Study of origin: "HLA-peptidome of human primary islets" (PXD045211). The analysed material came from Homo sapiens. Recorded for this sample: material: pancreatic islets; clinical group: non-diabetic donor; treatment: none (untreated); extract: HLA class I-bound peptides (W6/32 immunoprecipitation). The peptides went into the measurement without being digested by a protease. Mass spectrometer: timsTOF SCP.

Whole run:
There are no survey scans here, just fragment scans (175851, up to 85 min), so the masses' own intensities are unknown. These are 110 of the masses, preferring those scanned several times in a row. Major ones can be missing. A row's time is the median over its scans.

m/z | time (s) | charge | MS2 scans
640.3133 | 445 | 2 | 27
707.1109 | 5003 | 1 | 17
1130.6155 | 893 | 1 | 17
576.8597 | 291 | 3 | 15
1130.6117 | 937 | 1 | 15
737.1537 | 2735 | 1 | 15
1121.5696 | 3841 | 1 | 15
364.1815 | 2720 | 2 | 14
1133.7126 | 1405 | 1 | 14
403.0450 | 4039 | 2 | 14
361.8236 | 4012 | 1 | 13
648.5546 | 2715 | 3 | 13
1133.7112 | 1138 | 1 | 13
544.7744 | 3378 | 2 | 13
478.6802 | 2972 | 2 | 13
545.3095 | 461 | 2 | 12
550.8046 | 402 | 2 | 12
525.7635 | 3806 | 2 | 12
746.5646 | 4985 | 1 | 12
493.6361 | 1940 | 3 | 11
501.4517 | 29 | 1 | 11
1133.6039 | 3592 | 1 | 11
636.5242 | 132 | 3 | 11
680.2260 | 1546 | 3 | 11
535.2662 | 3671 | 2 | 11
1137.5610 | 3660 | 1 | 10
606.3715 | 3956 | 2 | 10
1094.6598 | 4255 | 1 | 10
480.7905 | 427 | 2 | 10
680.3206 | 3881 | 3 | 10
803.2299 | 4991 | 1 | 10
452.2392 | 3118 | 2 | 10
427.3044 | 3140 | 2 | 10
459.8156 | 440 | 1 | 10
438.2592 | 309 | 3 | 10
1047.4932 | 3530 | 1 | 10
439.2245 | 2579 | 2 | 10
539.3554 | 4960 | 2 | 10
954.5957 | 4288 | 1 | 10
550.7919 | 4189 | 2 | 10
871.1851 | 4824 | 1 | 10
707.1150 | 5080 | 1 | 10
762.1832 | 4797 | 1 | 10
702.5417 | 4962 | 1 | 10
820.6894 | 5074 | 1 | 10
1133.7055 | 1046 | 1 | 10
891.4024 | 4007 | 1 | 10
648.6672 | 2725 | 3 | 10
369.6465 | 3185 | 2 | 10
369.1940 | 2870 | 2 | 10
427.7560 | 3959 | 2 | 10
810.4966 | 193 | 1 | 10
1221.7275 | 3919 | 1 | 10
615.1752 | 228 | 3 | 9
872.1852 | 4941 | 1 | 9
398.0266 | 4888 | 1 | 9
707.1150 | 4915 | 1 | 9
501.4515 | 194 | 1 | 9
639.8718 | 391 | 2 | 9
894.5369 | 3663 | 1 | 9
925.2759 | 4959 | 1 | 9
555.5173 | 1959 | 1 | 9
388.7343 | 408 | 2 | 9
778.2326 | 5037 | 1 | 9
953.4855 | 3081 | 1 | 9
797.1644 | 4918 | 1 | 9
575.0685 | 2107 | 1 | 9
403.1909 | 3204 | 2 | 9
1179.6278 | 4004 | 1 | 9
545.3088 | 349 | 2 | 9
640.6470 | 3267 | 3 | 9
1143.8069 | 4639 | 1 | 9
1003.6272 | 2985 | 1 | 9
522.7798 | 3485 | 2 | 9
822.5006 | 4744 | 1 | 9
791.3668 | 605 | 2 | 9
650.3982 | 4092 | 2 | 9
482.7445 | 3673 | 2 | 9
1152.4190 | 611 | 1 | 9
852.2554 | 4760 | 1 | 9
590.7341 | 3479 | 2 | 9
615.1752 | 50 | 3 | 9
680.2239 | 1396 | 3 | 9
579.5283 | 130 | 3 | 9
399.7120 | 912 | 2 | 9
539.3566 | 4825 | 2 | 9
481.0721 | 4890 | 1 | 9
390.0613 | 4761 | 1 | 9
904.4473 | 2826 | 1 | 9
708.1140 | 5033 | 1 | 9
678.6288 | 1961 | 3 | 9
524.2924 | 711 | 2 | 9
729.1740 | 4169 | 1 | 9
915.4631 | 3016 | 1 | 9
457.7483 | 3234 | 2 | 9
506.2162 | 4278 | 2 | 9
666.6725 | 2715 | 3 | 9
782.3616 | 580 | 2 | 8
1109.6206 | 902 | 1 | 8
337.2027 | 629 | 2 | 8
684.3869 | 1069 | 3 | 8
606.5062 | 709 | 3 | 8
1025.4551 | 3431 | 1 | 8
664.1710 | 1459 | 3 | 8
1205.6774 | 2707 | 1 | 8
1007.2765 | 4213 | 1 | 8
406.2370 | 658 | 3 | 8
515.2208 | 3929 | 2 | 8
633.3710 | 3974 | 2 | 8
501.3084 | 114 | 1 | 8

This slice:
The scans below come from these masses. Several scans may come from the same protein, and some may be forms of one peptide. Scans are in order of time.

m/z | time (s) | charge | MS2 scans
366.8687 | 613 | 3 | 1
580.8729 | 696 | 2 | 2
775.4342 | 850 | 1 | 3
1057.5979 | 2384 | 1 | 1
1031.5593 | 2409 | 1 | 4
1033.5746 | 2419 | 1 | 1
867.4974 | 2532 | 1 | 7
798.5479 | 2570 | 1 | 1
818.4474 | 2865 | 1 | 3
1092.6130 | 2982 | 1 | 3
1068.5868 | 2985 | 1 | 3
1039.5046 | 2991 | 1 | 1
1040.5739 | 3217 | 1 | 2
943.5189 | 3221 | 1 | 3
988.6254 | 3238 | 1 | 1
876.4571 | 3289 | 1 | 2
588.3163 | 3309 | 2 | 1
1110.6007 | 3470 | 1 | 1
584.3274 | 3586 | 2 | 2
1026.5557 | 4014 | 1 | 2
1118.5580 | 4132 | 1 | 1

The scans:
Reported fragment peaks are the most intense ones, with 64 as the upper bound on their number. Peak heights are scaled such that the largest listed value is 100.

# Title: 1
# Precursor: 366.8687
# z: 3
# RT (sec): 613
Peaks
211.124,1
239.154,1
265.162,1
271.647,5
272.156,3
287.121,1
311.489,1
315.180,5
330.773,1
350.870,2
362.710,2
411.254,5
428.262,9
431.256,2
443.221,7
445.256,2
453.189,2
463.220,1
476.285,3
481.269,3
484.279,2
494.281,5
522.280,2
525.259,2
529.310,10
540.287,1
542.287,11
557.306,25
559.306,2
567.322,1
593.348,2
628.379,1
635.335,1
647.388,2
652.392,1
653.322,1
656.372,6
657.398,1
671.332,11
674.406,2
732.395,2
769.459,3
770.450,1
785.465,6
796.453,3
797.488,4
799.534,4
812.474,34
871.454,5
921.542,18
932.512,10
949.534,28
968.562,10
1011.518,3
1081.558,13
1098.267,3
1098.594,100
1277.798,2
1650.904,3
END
Peaks accounted for:
* 287.121 = y2+
* 443.221 = y3+
* 542.287 = y4+
* 271.647 = y4++
* 671.332 = y5+
* 871.454 = y7+
* 315.180 = b3+
* 428.262 = b4+
* 557.306 = b5+
* 656.372 = b6+
* 812.474 = b7+
* 949.534 = b8+
* 525.259 = y4-NH3+
* 653.322 = y5-H2O+
* 540.287 = b5-NH3+
* 932.512 = b8-NH3+
* 529.310 = a5+
* 628.379 = a6+
* 921.542 = a8+
* 1098.594 = p+
* 522.280 = int EVRH
Candidate: ARSLEVRHM [99%]
Protein: Lysosomal Pro-X carboxypeptidase (PRCP, P42785)

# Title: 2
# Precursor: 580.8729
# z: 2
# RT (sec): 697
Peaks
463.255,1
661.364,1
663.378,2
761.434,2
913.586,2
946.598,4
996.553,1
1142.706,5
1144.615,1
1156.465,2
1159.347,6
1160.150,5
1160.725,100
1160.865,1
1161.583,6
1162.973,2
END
Peaks accounted for:
* 946.598 = y8+
* 913.586 = b8+
* 1160.725 = p+
Candidate: TIEKSKLITK [60%]
Protein: Neurobeachin-like protein 1 (NBEAL1, Q6ZS30), if the peptide is right

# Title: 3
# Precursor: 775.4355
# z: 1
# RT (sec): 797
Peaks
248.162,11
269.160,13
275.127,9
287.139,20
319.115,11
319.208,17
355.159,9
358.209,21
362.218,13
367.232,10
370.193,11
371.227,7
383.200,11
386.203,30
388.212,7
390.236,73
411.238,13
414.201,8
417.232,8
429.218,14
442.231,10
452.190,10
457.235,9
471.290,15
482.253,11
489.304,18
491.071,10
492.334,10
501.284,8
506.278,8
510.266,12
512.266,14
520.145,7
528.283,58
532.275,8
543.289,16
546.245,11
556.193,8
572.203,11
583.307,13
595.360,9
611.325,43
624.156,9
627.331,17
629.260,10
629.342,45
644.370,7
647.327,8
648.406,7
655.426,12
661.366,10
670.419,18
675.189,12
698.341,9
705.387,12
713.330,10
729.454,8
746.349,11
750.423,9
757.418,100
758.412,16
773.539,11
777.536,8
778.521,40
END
Peaks accounted for:
* 248.162 = y2+
* 319.208 = y3+
* 390.236 = y4+
* 489.304 = y5+
* 287.139 = b3+
* 386.203 = b4+
* 457.235 = b5+
* 528.283 = b6+
* 629.342 = b7+
* 471.290 = y5-H2O+
* 510.266 = b6-H2O+
* 611.325 = b7-H2O+
* 358.209 = a4+
* 757.418 = p-H2O+
* 758.412 = p-NH3+
Candidate: ASQVAATK [99%]
Protein: Plectin (PLEC, Q15149)

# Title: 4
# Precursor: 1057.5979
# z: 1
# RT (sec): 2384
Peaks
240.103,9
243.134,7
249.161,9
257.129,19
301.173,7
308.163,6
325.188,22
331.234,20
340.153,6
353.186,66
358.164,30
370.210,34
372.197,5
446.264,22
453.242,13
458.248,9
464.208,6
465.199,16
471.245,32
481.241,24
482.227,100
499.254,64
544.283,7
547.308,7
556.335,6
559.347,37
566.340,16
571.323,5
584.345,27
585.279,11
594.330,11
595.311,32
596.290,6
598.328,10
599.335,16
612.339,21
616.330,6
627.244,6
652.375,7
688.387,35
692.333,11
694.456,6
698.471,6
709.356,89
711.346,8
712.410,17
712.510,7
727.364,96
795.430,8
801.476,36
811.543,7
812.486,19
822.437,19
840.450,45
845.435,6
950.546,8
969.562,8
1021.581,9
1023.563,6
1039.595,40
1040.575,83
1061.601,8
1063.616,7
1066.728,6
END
Peaks accounted for:
* 331.234 = y3+
* 446.264 = y4+
* 559.347 = y5+
* 688.387 = y6+
* 801.476 = y7+
* 257.129 = b2+
* 370.210 = b3+
* 499.254 = b4+
* 612.339 = b5+
* 727.364 = b6+
* 840.450 = b7+
* 481.241 = b4-H2O+
* 482.227 = b4-NH3+
* 594.330 = b5-H2O+
* 595.311 = b5-NH3+
* 709.356 = b6-H2O+
* 822.437 = b7-H2O+
* 584.345 = a5+
* 1039.595 = p-H2O+
* 1040.575 = p-NH3+
* 243.134 = int IE
* 340.153 = int ELD-H2O
* 358.164 = int ELD
* 471.245 = int IELD
Candidate: QQIELDLKA [99%]
Protein: Eukaryotic initiation factor 4A-I (EIF4A1, P60842)

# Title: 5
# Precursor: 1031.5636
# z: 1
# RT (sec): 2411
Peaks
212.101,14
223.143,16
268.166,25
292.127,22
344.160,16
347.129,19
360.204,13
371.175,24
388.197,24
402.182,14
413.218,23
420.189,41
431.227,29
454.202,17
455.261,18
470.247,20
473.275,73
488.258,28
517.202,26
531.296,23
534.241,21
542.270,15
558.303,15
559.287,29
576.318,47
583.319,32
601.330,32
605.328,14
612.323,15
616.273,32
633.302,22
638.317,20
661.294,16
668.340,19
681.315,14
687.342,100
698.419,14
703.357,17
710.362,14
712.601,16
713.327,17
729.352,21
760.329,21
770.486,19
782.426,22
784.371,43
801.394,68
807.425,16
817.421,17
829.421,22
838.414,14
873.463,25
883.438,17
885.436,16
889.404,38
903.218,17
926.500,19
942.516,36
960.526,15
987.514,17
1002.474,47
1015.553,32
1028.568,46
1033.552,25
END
Peaks accounted for:
* 473.275 = y4+
* 601.330 = y5+
* 960.526 = y8+
* 268.166 = b3+
* 431.227 = b4+
* 559.287 = b5+
* 687.342 = b6+
* 801.394 = b7+
* 455.261 = y4-H2O+
* 413.218 = b4-H2O+
* 542.270 = b5-NH3+
* 784.371 = b7-NH3+
* 883.438 = b8-NH3+
* 531.296 = a5+
* 420.189 = int YQQ
* 488.258 = int PVYQ
Candidate: APVYQQNVL [99%]
Protein: Serine/threonine-protein kinase WNK2 (WNK2, Q9Y3S1)

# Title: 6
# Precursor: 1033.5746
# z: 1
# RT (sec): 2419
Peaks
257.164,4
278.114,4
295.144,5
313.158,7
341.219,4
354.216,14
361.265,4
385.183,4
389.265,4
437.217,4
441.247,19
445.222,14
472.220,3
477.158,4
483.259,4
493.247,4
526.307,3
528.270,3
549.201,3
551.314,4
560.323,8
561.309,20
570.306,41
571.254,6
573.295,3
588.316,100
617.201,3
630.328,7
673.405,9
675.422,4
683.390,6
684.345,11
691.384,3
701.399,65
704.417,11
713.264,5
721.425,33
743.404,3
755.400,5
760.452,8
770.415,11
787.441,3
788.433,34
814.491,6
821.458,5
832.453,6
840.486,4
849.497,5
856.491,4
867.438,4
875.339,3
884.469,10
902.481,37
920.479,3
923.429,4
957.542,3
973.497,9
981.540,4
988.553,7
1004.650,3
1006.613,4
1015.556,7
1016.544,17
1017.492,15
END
Peaks accounted for:
* 721.425 = y6+
* 849.497 = y7+
* 441.247 = b4+
* 588.316 = b5+
* 701.399 = b6+
* 788.433 = b7+
* 902.481 = b8+
* 832.453 = y7-NH3+
* 570.306 = b5-H2O+
* 683.390 = b6-H2O+
* 770.415 = b7-H2O+
* 884.469 = b8-H2O+
* 560.323 = a5+
* 673.405 = a6+
* 1015.556 = p-H2O+
* 1016.544 = p-NH3+
* 257.164 = int QK
* 354.216 = int PQK
Candidate: SPQKFLSNL [99%]
Protein: Microcephalin (MCPH1, Q8NEM0)

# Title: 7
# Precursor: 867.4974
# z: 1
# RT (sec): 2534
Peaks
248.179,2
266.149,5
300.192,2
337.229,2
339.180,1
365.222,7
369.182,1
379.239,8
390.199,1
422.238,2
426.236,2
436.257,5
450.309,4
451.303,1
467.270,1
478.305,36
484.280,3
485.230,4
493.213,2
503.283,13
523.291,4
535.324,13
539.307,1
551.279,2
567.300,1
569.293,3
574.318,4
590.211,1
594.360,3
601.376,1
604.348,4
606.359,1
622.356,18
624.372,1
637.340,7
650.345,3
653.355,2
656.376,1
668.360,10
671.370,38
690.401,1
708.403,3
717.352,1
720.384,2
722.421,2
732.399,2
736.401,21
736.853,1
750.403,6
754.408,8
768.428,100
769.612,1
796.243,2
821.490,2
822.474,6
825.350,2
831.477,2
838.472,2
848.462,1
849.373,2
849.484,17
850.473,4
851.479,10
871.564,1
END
Peaks accounted for:
* 390.199 = y4+
* 503.283 = y5+
* 574.318 = y6+
* 671.370 = y7+
* 768.428 = y8+
* 365.222 = b4+
* 478.305 = b5+
* 535.324 = b6+
* 622.356 = b7+
* 736.401 = b8+
* 653.355 = y7-H2O+
* 604.348 = b7-H2O+
* 337.229 = a4+
* 450.309 = a5+
* 594.360 = a7+
* 708.403 = a8+
* 849.484 = p-H2O+
* 850.473 = p-NH3+
* 266.149 = int PPA
* 379.239 = int PPAL
* 426.236 = int PALGS
* 436.257 = int PPALG
* 523.291 = int PPALGS
Candidate: VPPALGSNL [99%]
Protein: E3 ubiquitin-protein ligase MARCHF7 (MARCHF7, Q9H992)

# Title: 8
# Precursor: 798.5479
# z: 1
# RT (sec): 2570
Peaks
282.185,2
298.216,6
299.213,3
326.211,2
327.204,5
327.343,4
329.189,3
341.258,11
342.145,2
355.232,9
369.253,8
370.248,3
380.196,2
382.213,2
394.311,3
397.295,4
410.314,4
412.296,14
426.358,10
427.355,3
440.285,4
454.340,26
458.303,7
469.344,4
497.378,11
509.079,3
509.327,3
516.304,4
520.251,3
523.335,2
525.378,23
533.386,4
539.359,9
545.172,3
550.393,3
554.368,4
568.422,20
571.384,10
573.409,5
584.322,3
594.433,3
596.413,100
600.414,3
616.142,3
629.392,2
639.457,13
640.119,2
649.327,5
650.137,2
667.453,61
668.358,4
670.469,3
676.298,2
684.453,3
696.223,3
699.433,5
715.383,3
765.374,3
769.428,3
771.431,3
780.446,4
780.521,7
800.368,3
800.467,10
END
Peaks accounted for:
* 458.303 = y5+
* 571.384 = y6+
* 341.258 = b3+
* 454.340 = b4+
* 525.378 = b5+
* 596.413 = b6+
* 667.453 = b7+
* 327.204 = y4-H2O+
* 497.378 = a5+
* 568.422 = a6+
* 639.457 = a7+
* 298.216 = int LLA
* 369.253 = int LLAA
Candidate: KVLLAAAL [98%]
Protein: Peptidyl-prolyl cis-trans isomerase B (PPIB, P23284)

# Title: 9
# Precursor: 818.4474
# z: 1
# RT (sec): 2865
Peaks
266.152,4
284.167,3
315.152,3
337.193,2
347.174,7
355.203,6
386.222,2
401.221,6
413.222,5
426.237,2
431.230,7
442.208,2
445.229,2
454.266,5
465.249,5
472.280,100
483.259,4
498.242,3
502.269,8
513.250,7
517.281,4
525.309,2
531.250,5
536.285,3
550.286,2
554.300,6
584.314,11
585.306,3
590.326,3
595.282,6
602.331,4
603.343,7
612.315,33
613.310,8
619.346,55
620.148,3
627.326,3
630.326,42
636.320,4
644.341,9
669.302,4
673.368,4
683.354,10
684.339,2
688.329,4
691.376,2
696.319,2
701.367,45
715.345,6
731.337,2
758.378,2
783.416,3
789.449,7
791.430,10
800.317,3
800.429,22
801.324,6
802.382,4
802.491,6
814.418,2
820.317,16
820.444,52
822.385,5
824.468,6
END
Peaks accounted for:
* 472.280 = y5+
* 619.346 = y6+
* 347.174 = b3+
* 531.250 = b5+
* 630.326 = b6+
* 701.367 = b7+
* 454.266 = y5-H2O+
* 513.250 = b5-H2O+
* 612.315 = b6-H2O+
* 613.310 = b6-NH3+
* 683.354 = b7-H2O+
* 684.339 = b7-NH3+
* 602.331 = a6+
* 673.368 = a7+
* 800.429 = p-H2O+
* 266.152 = int PSV-H2O
* 284.167 = int PSV
* 355.203 = int PSVA
* 431.230 = int FPSV
Candidate: AQFPSVAV [99%]
Protein: Nicotinate-nucleotide pyrophosphorylase [carboxylating] (QPRT, Q15274)

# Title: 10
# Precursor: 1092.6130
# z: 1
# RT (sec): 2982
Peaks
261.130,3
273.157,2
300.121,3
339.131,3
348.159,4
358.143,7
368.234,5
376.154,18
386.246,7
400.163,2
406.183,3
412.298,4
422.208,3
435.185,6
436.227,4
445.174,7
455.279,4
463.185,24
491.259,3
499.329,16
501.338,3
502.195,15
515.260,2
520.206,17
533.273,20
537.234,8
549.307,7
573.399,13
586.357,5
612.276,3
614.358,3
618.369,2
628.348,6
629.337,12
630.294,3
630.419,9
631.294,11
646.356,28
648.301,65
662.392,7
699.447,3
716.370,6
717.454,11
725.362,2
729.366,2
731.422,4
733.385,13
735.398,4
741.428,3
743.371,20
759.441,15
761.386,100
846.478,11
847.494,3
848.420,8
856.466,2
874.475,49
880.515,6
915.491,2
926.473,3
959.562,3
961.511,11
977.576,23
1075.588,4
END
Peaks accounted for:
* 573.399 = y5+
* 630.419 = y6+
* 717.454 = y7+
* 880.515 = y8+
* 977.576 = y9+
* 376.154 = b3+
* 463.185 = b4+
* 520.206 = b5+
* 648.301 = b6+
* 761.386 = b7+
* 874.475 = b8+
* 961.511 = b9+
* 699.447 = y7-H2O+
* 959.562 = y9-H2O+
* 502.195 = b5-H2O+
* 630.294 = b6-H2O+
* 743.371 = b7-H2O+
* 856.466 = b8-H2O+
* 348.159 = a3+
* 435.185 = a4+
* 733.385 = a7+
* 846.478 = a8+
* 273.157 = int SGK
* 386.246 = int SGKL
* 412.298 = int GKLI
* 436.227 = int YSGK
* 533.273 = int PYSGK
* 646.356 = int PYSGKL
* 847.494 = a8+ 13C
Candidate: DPYSGKLISL [99%]
Protein: Plectin (PLEC, Q15149)

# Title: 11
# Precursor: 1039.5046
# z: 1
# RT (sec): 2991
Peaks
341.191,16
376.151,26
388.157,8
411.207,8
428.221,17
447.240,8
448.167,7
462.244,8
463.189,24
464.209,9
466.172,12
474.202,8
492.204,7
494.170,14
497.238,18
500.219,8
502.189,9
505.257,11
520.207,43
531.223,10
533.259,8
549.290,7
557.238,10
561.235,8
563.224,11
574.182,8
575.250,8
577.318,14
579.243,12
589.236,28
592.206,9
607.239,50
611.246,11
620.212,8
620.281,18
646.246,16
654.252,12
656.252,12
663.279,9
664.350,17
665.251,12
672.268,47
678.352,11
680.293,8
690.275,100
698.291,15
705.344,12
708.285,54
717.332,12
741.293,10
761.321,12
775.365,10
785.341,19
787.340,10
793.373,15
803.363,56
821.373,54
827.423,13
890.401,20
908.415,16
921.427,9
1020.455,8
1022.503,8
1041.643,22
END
Peaks accounted for:
* 577.318 = y6+
* 664.350 = y7+
* 827.423 = y8+
* 376.151 = b3+
* 463.189 = b4+
* 520.207 = b5+
* 607.239 = b6+
* 708.285 = b7+
* 821.373 = b8+
* 908.415 = b9+
* 502.189 = b5-H2O+
* 589.236 = b6-H2O+
* 690.275 = b7-H2O+
* 803.363 = b8-H2O+
* 890.401 = b9-H2O+
* 492.204 = a5+
* 579.243 = a6+
* 680.293 = a7+
* 793.373 = a8+
Candidate: DPYSGSTISL [99%]
Protein: Plectin (PLEC, Q15149)

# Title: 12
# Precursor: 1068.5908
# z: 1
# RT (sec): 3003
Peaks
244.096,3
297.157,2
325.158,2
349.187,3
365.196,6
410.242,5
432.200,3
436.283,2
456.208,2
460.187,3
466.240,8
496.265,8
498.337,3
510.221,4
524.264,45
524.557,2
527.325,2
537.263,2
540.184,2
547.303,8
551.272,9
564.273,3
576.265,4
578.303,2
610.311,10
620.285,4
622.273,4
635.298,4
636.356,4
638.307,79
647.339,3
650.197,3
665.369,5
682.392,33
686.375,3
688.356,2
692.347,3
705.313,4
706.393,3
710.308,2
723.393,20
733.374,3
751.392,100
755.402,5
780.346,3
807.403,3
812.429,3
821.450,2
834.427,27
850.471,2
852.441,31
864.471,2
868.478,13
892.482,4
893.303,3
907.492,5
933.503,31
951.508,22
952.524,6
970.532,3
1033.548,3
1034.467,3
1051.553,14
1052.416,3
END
Peaks accounted for:
* 682.392 = y6+
* 868.478 = y7+
* 524.264 = b4+
* 638.307 = b5+
* 751.392 = b6+
* 852.441 = b7+
* 951.508 = b8+
* 527.325 = y5-H2O+
* 665.369 = y6-NH3+
* 733.374 = b6-H2O+
* 834.427 = b7-H2O+
* 933.503 = b8-H2O+
* 496.265 = a4+
* 610.311 = a5+
* 723.393 = a6+
* 1051.553 = p-NH3+
* 365.196 = int HNI
* 466.240 = int HNIT
* 551.272 = int LWHN
* 952.524 = b8+ 13C
Candidate: SLWHNITVV [99%]
Protein: Neurobeachin-like protein 1 (NBEAL1, Q6ZS30)

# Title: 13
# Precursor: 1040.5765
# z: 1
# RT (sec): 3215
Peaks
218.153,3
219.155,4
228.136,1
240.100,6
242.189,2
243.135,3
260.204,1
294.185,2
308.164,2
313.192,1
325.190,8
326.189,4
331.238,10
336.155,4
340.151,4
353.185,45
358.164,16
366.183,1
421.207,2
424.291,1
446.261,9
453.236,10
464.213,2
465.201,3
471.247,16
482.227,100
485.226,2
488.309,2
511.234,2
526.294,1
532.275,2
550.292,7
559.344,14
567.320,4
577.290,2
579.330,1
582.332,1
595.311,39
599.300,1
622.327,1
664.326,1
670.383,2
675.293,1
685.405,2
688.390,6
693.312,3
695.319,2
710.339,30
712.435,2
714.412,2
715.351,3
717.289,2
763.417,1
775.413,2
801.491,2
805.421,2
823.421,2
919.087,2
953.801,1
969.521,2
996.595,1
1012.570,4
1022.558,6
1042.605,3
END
Relative to scan 4, this peptide measures about 17.02 Da lighter. Recurring here: that scan's y3+, y4+, y5+, y6+ and y7+. Shifted by that mass: scan 4's b2+ to 240.100, b3+ to 353.185, b4+ to 482.227, b5+ to 595.311, b6+ to 710.339.
Peaks accounted for:
* 218.153 = y2+
* 331.238 = y3+
* 446.261 = y4+
* 559.344 = y5+
* 688.390 = y6+
* 801.491 = y7+
* 240.100 = b2+
* 353.185 = b3+
* 482.227 = b4+
* 595.311 = b5+
* 710.339 = b6+
* 823.421 = b7+
* 670.383 = y6-H2O+
* 464.213 = b4-H2O+
* 465.201 = b4-NH3+
* 577.290 = b5-H2O+
* 693.312 = b6-NH3+
* 805.421 = b7-H2O+
* 325.190 = a3+
* 567.320 = a5+
* 1022.558 = p-H2O+
* 242.189 = int LK
* 243.135 = int IE
* 340.151 = int ELD-H2O
* 358.164 = int ELD
* 471.247 = int IELD
* 326.189 = a3+ 13C
Candidate: [Gln->pyro-Glu]-QQIELDLKA [99%]
Protein: Eukaryotic initiation factor 4A-I (EIF4A1, P60842)

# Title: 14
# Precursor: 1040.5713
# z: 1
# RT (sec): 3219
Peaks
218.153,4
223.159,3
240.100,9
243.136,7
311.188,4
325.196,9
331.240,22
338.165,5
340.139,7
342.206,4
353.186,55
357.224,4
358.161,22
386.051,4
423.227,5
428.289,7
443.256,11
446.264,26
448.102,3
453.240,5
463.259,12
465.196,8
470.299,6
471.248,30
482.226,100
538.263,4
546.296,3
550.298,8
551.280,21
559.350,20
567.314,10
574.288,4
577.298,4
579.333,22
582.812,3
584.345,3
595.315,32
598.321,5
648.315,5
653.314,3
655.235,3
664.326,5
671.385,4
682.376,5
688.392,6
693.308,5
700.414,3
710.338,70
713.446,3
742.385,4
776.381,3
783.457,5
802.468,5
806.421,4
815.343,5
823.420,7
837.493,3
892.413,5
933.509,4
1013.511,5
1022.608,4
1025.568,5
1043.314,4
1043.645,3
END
The same precursor as scan 13 and at about the same time. The peaks in common include that scan's b5+, b6+, b7+, y2+, y3+, y4+, y5+ and y6+.
Peaks accounted for:
* 218.153 = y2+
* 331.240 = y3+
* 446.264 = y4+
* 559.350 = y5+
* 688.392 = y6+
* 240.100 = b2+
* 353.186 = b3+
* 482.226 = b4+
* 595.315 = b5+
* 710.338 = b6+
* 823.420 = b7+
* 783.457 = y7-H2O+
* 465.196 = b4-NH3+
* 577.298 = b5-H2O+
* 693.308 = b6-NH3+
* 933.509 = b8-H2O+
* 325.196 = a3+
* 567.314 = a5+
* 243.136 = int IE
* 342.206 = int LDL
* 358.161 = int ELD
* 470.299 = int LDLK
* 471.248 = int IELD
Candidate: [Gln->pyro-Glu]-QQIELDLKA [99%]
Protein: Eukaryotic initiation factor 4A-I (EIF4A1, P60842)

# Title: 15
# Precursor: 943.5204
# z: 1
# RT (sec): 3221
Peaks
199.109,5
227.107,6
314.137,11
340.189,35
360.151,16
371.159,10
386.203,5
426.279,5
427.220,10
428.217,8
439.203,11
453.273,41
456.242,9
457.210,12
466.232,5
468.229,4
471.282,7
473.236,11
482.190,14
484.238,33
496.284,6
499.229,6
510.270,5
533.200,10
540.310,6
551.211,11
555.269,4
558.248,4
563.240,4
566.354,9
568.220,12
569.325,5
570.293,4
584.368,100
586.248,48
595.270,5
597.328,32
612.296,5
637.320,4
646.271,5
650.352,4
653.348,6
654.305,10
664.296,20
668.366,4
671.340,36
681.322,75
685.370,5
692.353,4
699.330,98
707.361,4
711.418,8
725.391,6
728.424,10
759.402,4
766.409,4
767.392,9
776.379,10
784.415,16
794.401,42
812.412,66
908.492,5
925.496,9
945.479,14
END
Peaks accounted for:
* 584.368 = y5+
* 728.424 = y7+
* 360.151 = b4+
* 457.210 = b5+
* 586.248 = b6+
* 699.330 = b7+
* 812.412 = b8+
* 566.354 = y5-H2O+
* 439.203 = b5-H2O+
* 681.322 = b7-H2O+
* 794.401 = b8-H2O+
* 558.248 = a6+
* 671.340 = a7+
* 784.415 = a8+
* 925.496 = p-H2O+
* 199.109 = int PE-CO
* 227.107 = int PE
* 314.137 = int SPE
* 340.189 = int PEL
* 371.159 = int GSPE
* 427.220 = int SPEL
* 453.273 = int PELL
Candidate: SQGSPELLI [95%]
Protein: Neurobeachin-like protein 1 (NBEAL1, Q6ZS30)

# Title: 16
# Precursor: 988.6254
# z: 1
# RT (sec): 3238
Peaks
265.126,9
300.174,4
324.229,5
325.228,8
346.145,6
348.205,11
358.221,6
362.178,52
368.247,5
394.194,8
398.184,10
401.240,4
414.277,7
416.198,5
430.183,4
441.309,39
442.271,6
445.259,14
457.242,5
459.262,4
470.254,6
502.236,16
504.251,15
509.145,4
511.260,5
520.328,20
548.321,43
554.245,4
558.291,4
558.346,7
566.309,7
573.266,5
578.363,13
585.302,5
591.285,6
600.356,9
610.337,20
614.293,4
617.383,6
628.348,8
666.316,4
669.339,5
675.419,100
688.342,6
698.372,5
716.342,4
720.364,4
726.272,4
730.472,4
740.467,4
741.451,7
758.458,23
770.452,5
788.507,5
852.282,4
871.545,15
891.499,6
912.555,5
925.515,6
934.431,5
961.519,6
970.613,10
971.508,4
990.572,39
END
Peaks accounted for:
* 441.309 = y4+
* 578.363 = y5+
* 675.419 = y6+
* 788.507 = y7+
* 548.321 = b5+
* 758.458 = b7+
* 871.545 = b8+
* 520.328 = a5+
* 730.472 = a7+
* 970.613 = p-H2O+
* 324.229 = int LLP
* 348.205 = int LPH
* 445.259 = int LPHP
* 558.346 = int PHPII
Candidate: SLLPHPIIV [99%]
Protein: TBC1 domain family member 8 (TBC1D8, O95759)

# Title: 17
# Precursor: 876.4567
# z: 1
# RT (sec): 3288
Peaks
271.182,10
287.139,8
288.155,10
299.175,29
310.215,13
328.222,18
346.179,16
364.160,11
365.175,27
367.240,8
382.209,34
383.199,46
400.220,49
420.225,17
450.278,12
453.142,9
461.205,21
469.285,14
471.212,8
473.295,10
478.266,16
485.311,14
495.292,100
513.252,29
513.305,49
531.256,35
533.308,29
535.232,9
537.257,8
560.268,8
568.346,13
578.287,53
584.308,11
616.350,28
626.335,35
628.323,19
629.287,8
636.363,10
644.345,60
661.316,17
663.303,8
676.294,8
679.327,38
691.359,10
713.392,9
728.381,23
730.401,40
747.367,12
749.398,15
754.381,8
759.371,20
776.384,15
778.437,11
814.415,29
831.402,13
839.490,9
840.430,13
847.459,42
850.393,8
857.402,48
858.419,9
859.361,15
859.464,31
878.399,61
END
Peaks accounted for:
* 578.287 = y5+
* 299.175 = b3+
* 400.220 = b4+
* 513.305 = b5+
* 644.345 = b6+
* 759.371 = b7+
* 382.209 = b4-H2O+
* 495.292 = b5-H2O+
* 626.335 = b6-H2O+
* 485.311 = a5+
* 616.350 = a6+
* 310.215 = int ITL-H2O
* 328.222 = int ITL
* 346.179 = int TLM
* 461.205 = int TLMD
Candidate: GQITLMDV [99%]
Protein: Ras-specific guanine nucleotide-releasing factor RalGPS2 (RALGPS2, Q86X27)

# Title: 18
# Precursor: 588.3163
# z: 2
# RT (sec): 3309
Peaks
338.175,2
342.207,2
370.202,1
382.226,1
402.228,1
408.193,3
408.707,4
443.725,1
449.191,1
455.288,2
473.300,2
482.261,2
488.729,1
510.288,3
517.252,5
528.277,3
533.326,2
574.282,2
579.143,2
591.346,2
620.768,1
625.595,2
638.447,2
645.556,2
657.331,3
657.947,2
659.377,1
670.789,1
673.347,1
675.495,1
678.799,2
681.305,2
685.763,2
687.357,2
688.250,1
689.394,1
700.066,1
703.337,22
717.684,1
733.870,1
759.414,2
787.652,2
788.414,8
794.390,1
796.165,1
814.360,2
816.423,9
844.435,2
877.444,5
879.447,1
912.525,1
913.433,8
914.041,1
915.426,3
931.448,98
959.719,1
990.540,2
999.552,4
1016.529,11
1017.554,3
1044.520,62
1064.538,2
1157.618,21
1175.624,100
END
Peaks accounted for:
* 473.300 = y4+
* 659.377 = y5+
* 788.414 = y6+
* 517.252 = b4+
* 703.337 = b5+
* 816.423 = b6+
* 408.707 = b6++
* 931.448 = b7+
* 1044.520 = b8+
* 342.207 = y3-H2O+
* 455.288 = y4-H2O+
* 370.202 = b3-H2O+
* 913.433 = b7-H2O+
* 1016.529 = a8+
* 1175.624 = p+
* 528.277 = int WIDL
Candidate: HLHEWIDLI [99%]
Protein: Neurobeachin-like protein 1 (NBEAL1, Q6ZS30) (or a close relative)

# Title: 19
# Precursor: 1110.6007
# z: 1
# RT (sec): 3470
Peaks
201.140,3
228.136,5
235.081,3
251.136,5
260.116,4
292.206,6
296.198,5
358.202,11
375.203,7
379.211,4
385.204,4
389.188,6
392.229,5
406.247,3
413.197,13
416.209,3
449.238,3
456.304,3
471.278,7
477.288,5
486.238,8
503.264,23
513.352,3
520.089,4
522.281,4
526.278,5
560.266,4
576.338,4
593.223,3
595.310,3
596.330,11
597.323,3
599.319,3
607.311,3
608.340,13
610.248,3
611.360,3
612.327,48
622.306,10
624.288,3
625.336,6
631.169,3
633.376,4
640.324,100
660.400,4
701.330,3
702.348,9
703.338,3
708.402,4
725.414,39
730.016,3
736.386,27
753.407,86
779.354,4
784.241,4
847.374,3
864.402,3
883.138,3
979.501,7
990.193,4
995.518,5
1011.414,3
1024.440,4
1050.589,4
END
Peaks accounted for:
* 358.202 = y3+
* 471.278 = y4+
* 608.340 = y5+
* 736.386 = y6+
* 228.136 = b2+
* 375.203 = b3+
* 503.264 = b4+
* 640.324 = b5+
* 753.407 = b6+
* 979.501 = b8+
* 486.238 = b4-NH3+
* 622.306 = b5-H2O+
* 612.327 = a5+
* 725.414 = a6+
* 379.211 = int QHL
* 413.197 = int FQH
* 526.278 = int LFQH
Candidate: NLFQHLPEL [99%]
Protein: Neurobeachin-like protein 1 (NBEAL1, Q6ZS30)

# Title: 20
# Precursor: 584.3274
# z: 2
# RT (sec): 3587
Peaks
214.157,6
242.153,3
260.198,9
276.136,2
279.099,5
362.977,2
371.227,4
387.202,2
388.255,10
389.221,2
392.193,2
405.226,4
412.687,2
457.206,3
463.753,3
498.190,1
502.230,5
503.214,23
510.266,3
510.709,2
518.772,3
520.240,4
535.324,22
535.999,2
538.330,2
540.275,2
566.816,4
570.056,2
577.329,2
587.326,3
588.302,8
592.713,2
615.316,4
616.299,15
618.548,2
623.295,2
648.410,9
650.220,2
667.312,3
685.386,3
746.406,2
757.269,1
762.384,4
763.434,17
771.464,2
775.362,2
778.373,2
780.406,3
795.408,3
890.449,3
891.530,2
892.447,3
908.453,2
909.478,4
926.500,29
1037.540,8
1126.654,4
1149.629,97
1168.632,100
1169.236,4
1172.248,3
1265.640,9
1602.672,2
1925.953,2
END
Peaks accounted for:
* 260.198 = y2+
* 388.255 = y3+
* 535.324 = y4+
* 648.410 = y5+
* 763.434 = y6+
* 926.500 = y7+
* 463.753 = y7++
* 242.153 = b2+
* 520.240 = b4+
* 780.406 = b6+
* 908.453 = b7+
* 518.772 = b8++
* 371.227 = y3-NH3+
* 746.406 = y6-NH3+
* 909.478 = y7-NH3+
* 387.202 = b3-H2O+
* 502.230 = b4-H2O+
* 503.214 = b4-NH3+
* 615.316 = b5-H2O+
* 616.299 = b5-NH3+
* 762.384 = b6-H2O+
* 890.449 = b7-H2O+
* 510.266 = b8-NH3++
* 214.157 = a2+
* 389.221 = int IFQ
Candidate: QIYDIFQKL [99%]
Protein: Eukaryotic initiation factor 4A-I (EIF4A1, P60842)

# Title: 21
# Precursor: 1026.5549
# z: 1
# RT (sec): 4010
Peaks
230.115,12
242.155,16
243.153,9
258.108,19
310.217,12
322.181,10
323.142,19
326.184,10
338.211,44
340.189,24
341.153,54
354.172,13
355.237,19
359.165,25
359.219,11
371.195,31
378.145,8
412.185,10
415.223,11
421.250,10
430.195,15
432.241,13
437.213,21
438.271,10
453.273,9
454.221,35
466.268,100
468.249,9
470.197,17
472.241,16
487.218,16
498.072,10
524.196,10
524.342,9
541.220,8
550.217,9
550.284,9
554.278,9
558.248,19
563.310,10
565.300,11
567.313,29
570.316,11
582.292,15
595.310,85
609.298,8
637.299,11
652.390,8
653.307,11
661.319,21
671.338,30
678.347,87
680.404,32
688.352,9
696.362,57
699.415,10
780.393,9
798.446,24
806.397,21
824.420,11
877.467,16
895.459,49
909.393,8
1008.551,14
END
Peaks accounted for:
* 338.211 = b3+
* 466.268 = b4+
* 595.310 = b5+
* 696.362 = b6+
* 824.420 = b7+
* 895.459 = b8+
* 415.223 = y4-NH3+
* 671.338 = y6-H2O+
* 678.347 = b6-H2O+
* 310.217 = a3+
* 438.271 = a4+
* 567.313 = a5+
* 1008.551 = p-H2O+
* 230.115 = int TQ
* 242.155 = int LQ
* 258.108 = int QE
* 355.237 = int LLQ
* 371.195 = int LQE
* 430.195 = int ETQA
* 472.241 = int LQET
* 487.218 = int QETQ
Candidate: [Gln->pyro-Glu]-QLLQETQAL [99%]
Protein: Plectin (PLEC, Q15149)

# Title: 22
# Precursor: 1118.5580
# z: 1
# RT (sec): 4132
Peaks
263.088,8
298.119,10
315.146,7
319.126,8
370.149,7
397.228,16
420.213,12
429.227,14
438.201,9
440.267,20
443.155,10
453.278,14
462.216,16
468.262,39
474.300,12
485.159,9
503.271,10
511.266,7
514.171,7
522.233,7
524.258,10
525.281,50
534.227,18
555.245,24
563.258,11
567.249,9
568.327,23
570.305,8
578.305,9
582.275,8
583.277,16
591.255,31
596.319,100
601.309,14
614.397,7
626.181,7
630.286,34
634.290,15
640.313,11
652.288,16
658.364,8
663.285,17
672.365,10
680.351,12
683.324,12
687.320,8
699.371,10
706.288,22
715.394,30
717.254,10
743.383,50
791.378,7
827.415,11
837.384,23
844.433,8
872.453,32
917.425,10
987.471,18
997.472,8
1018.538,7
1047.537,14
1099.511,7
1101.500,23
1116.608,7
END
Peaks accounted for:
* 837.384 = y6+
* 1047.537 = y8+
* 468.262 = b4+
* 596.319 = b5+
* 743.383 = b6+
* 872.453 = b7+
* 987.471 = b8+
* 634.290 = y5-NH3+
* 578.305 = b5-H2O+
* 440.267 = a4+
* 568.327 = a5+
* 715.394 = a6+
* 844.433 = a7+
* 1101.500 = p-NH3+
* 397.228 = int PIW
* 462.216 = int WQF
* 525.281 = int PIWQ
* 591.255 = int WQFE
* 672.365 = int PIWQF
Candidate: APIWQFEDL [99%]
Protein: Lysosomal Pro-X carboxypeptidase (PRCP, P42785)

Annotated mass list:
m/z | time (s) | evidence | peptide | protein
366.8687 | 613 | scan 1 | ARSLEVRHM | PRCP
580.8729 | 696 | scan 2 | TIEKSKLITK (uncertain) | NBEAL1, if the peptide is right
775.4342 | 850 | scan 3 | ASQVAATK | PLEC
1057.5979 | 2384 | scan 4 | QQIELDLKA | EIF4A1
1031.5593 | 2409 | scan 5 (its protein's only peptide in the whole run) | APVYQQNVL | WNK2 (rests on one peptide)
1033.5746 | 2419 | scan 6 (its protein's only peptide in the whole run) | SPQKFLSNL | MCPH1 (rests on one peptide)
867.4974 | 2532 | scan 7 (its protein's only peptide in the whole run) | VPPALGSNL | MARCHF7 (rests on one peptide)
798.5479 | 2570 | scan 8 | KVLLAAAL | PPIB
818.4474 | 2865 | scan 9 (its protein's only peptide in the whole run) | AQFPSVAV | QPRT (rests on one peptide)
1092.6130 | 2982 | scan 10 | DPYSGKLISL | PLEC
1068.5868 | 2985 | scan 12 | SLWHNITVV | NBEAL1
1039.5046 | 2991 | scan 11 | DPYSGSTISL | PLEC
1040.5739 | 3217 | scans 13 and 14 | [Gln->pyro-Glu]-QQIELDLKA | EIF4A1
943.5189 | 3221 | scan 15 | SQGSPELLI | NBEAL1
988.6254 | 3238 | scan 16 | SLLPHPIIV | TBC1D8
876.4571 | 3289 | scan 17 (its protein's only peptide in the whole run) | GQITLMDV | RALGPS2 (rests on one peptide)
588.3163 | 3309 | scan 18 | HLHEWIDLI | NBEAL1 (or a close relative)
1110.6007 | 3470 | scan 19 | NLFQHLPEL | NBEAL1
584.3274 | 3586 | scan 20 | QIYDIFQKL | EIF4A1
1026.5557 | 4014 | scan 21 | [Gln->pyro-Glu]-QLLQETQAL | PLEC
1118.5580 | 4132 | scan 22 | APIWQFEDL | PRCP

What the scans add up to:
- Scans 1 and 22: 2 peptides of Lysosomal Pro-X carboxypeptidase (PRCP, P42785). These scans cover residues 204-212 and 473-481 of its 496 residues.
- Scans 3, 10, 11 and 21: 4 peptides of Plectin (PLEC, Q15149). These scans cover residues 2620-2628, 2754-2761, 3575-3584 and 4153-4162 of its 4684 residues.
- Scans 4, 13, 14 and 20: 2 peptides of Eukaryotic initiation factor 4A-I (EIF4A1, P60842). These scans cover residues 92-100 and 195-203 of its 406 residues.
- Scans 12, 15, 18 and 19: 4 peptides of Neurobeachin-like protein 1 (NBEAL1, Q6ZS30). These scans cover residues 663-671, 2214-2222, 2303-2311 and 2340-2348 of its 2694 residues. 1 of the peptides could also come from a close relative. Scan 2 may belong here too.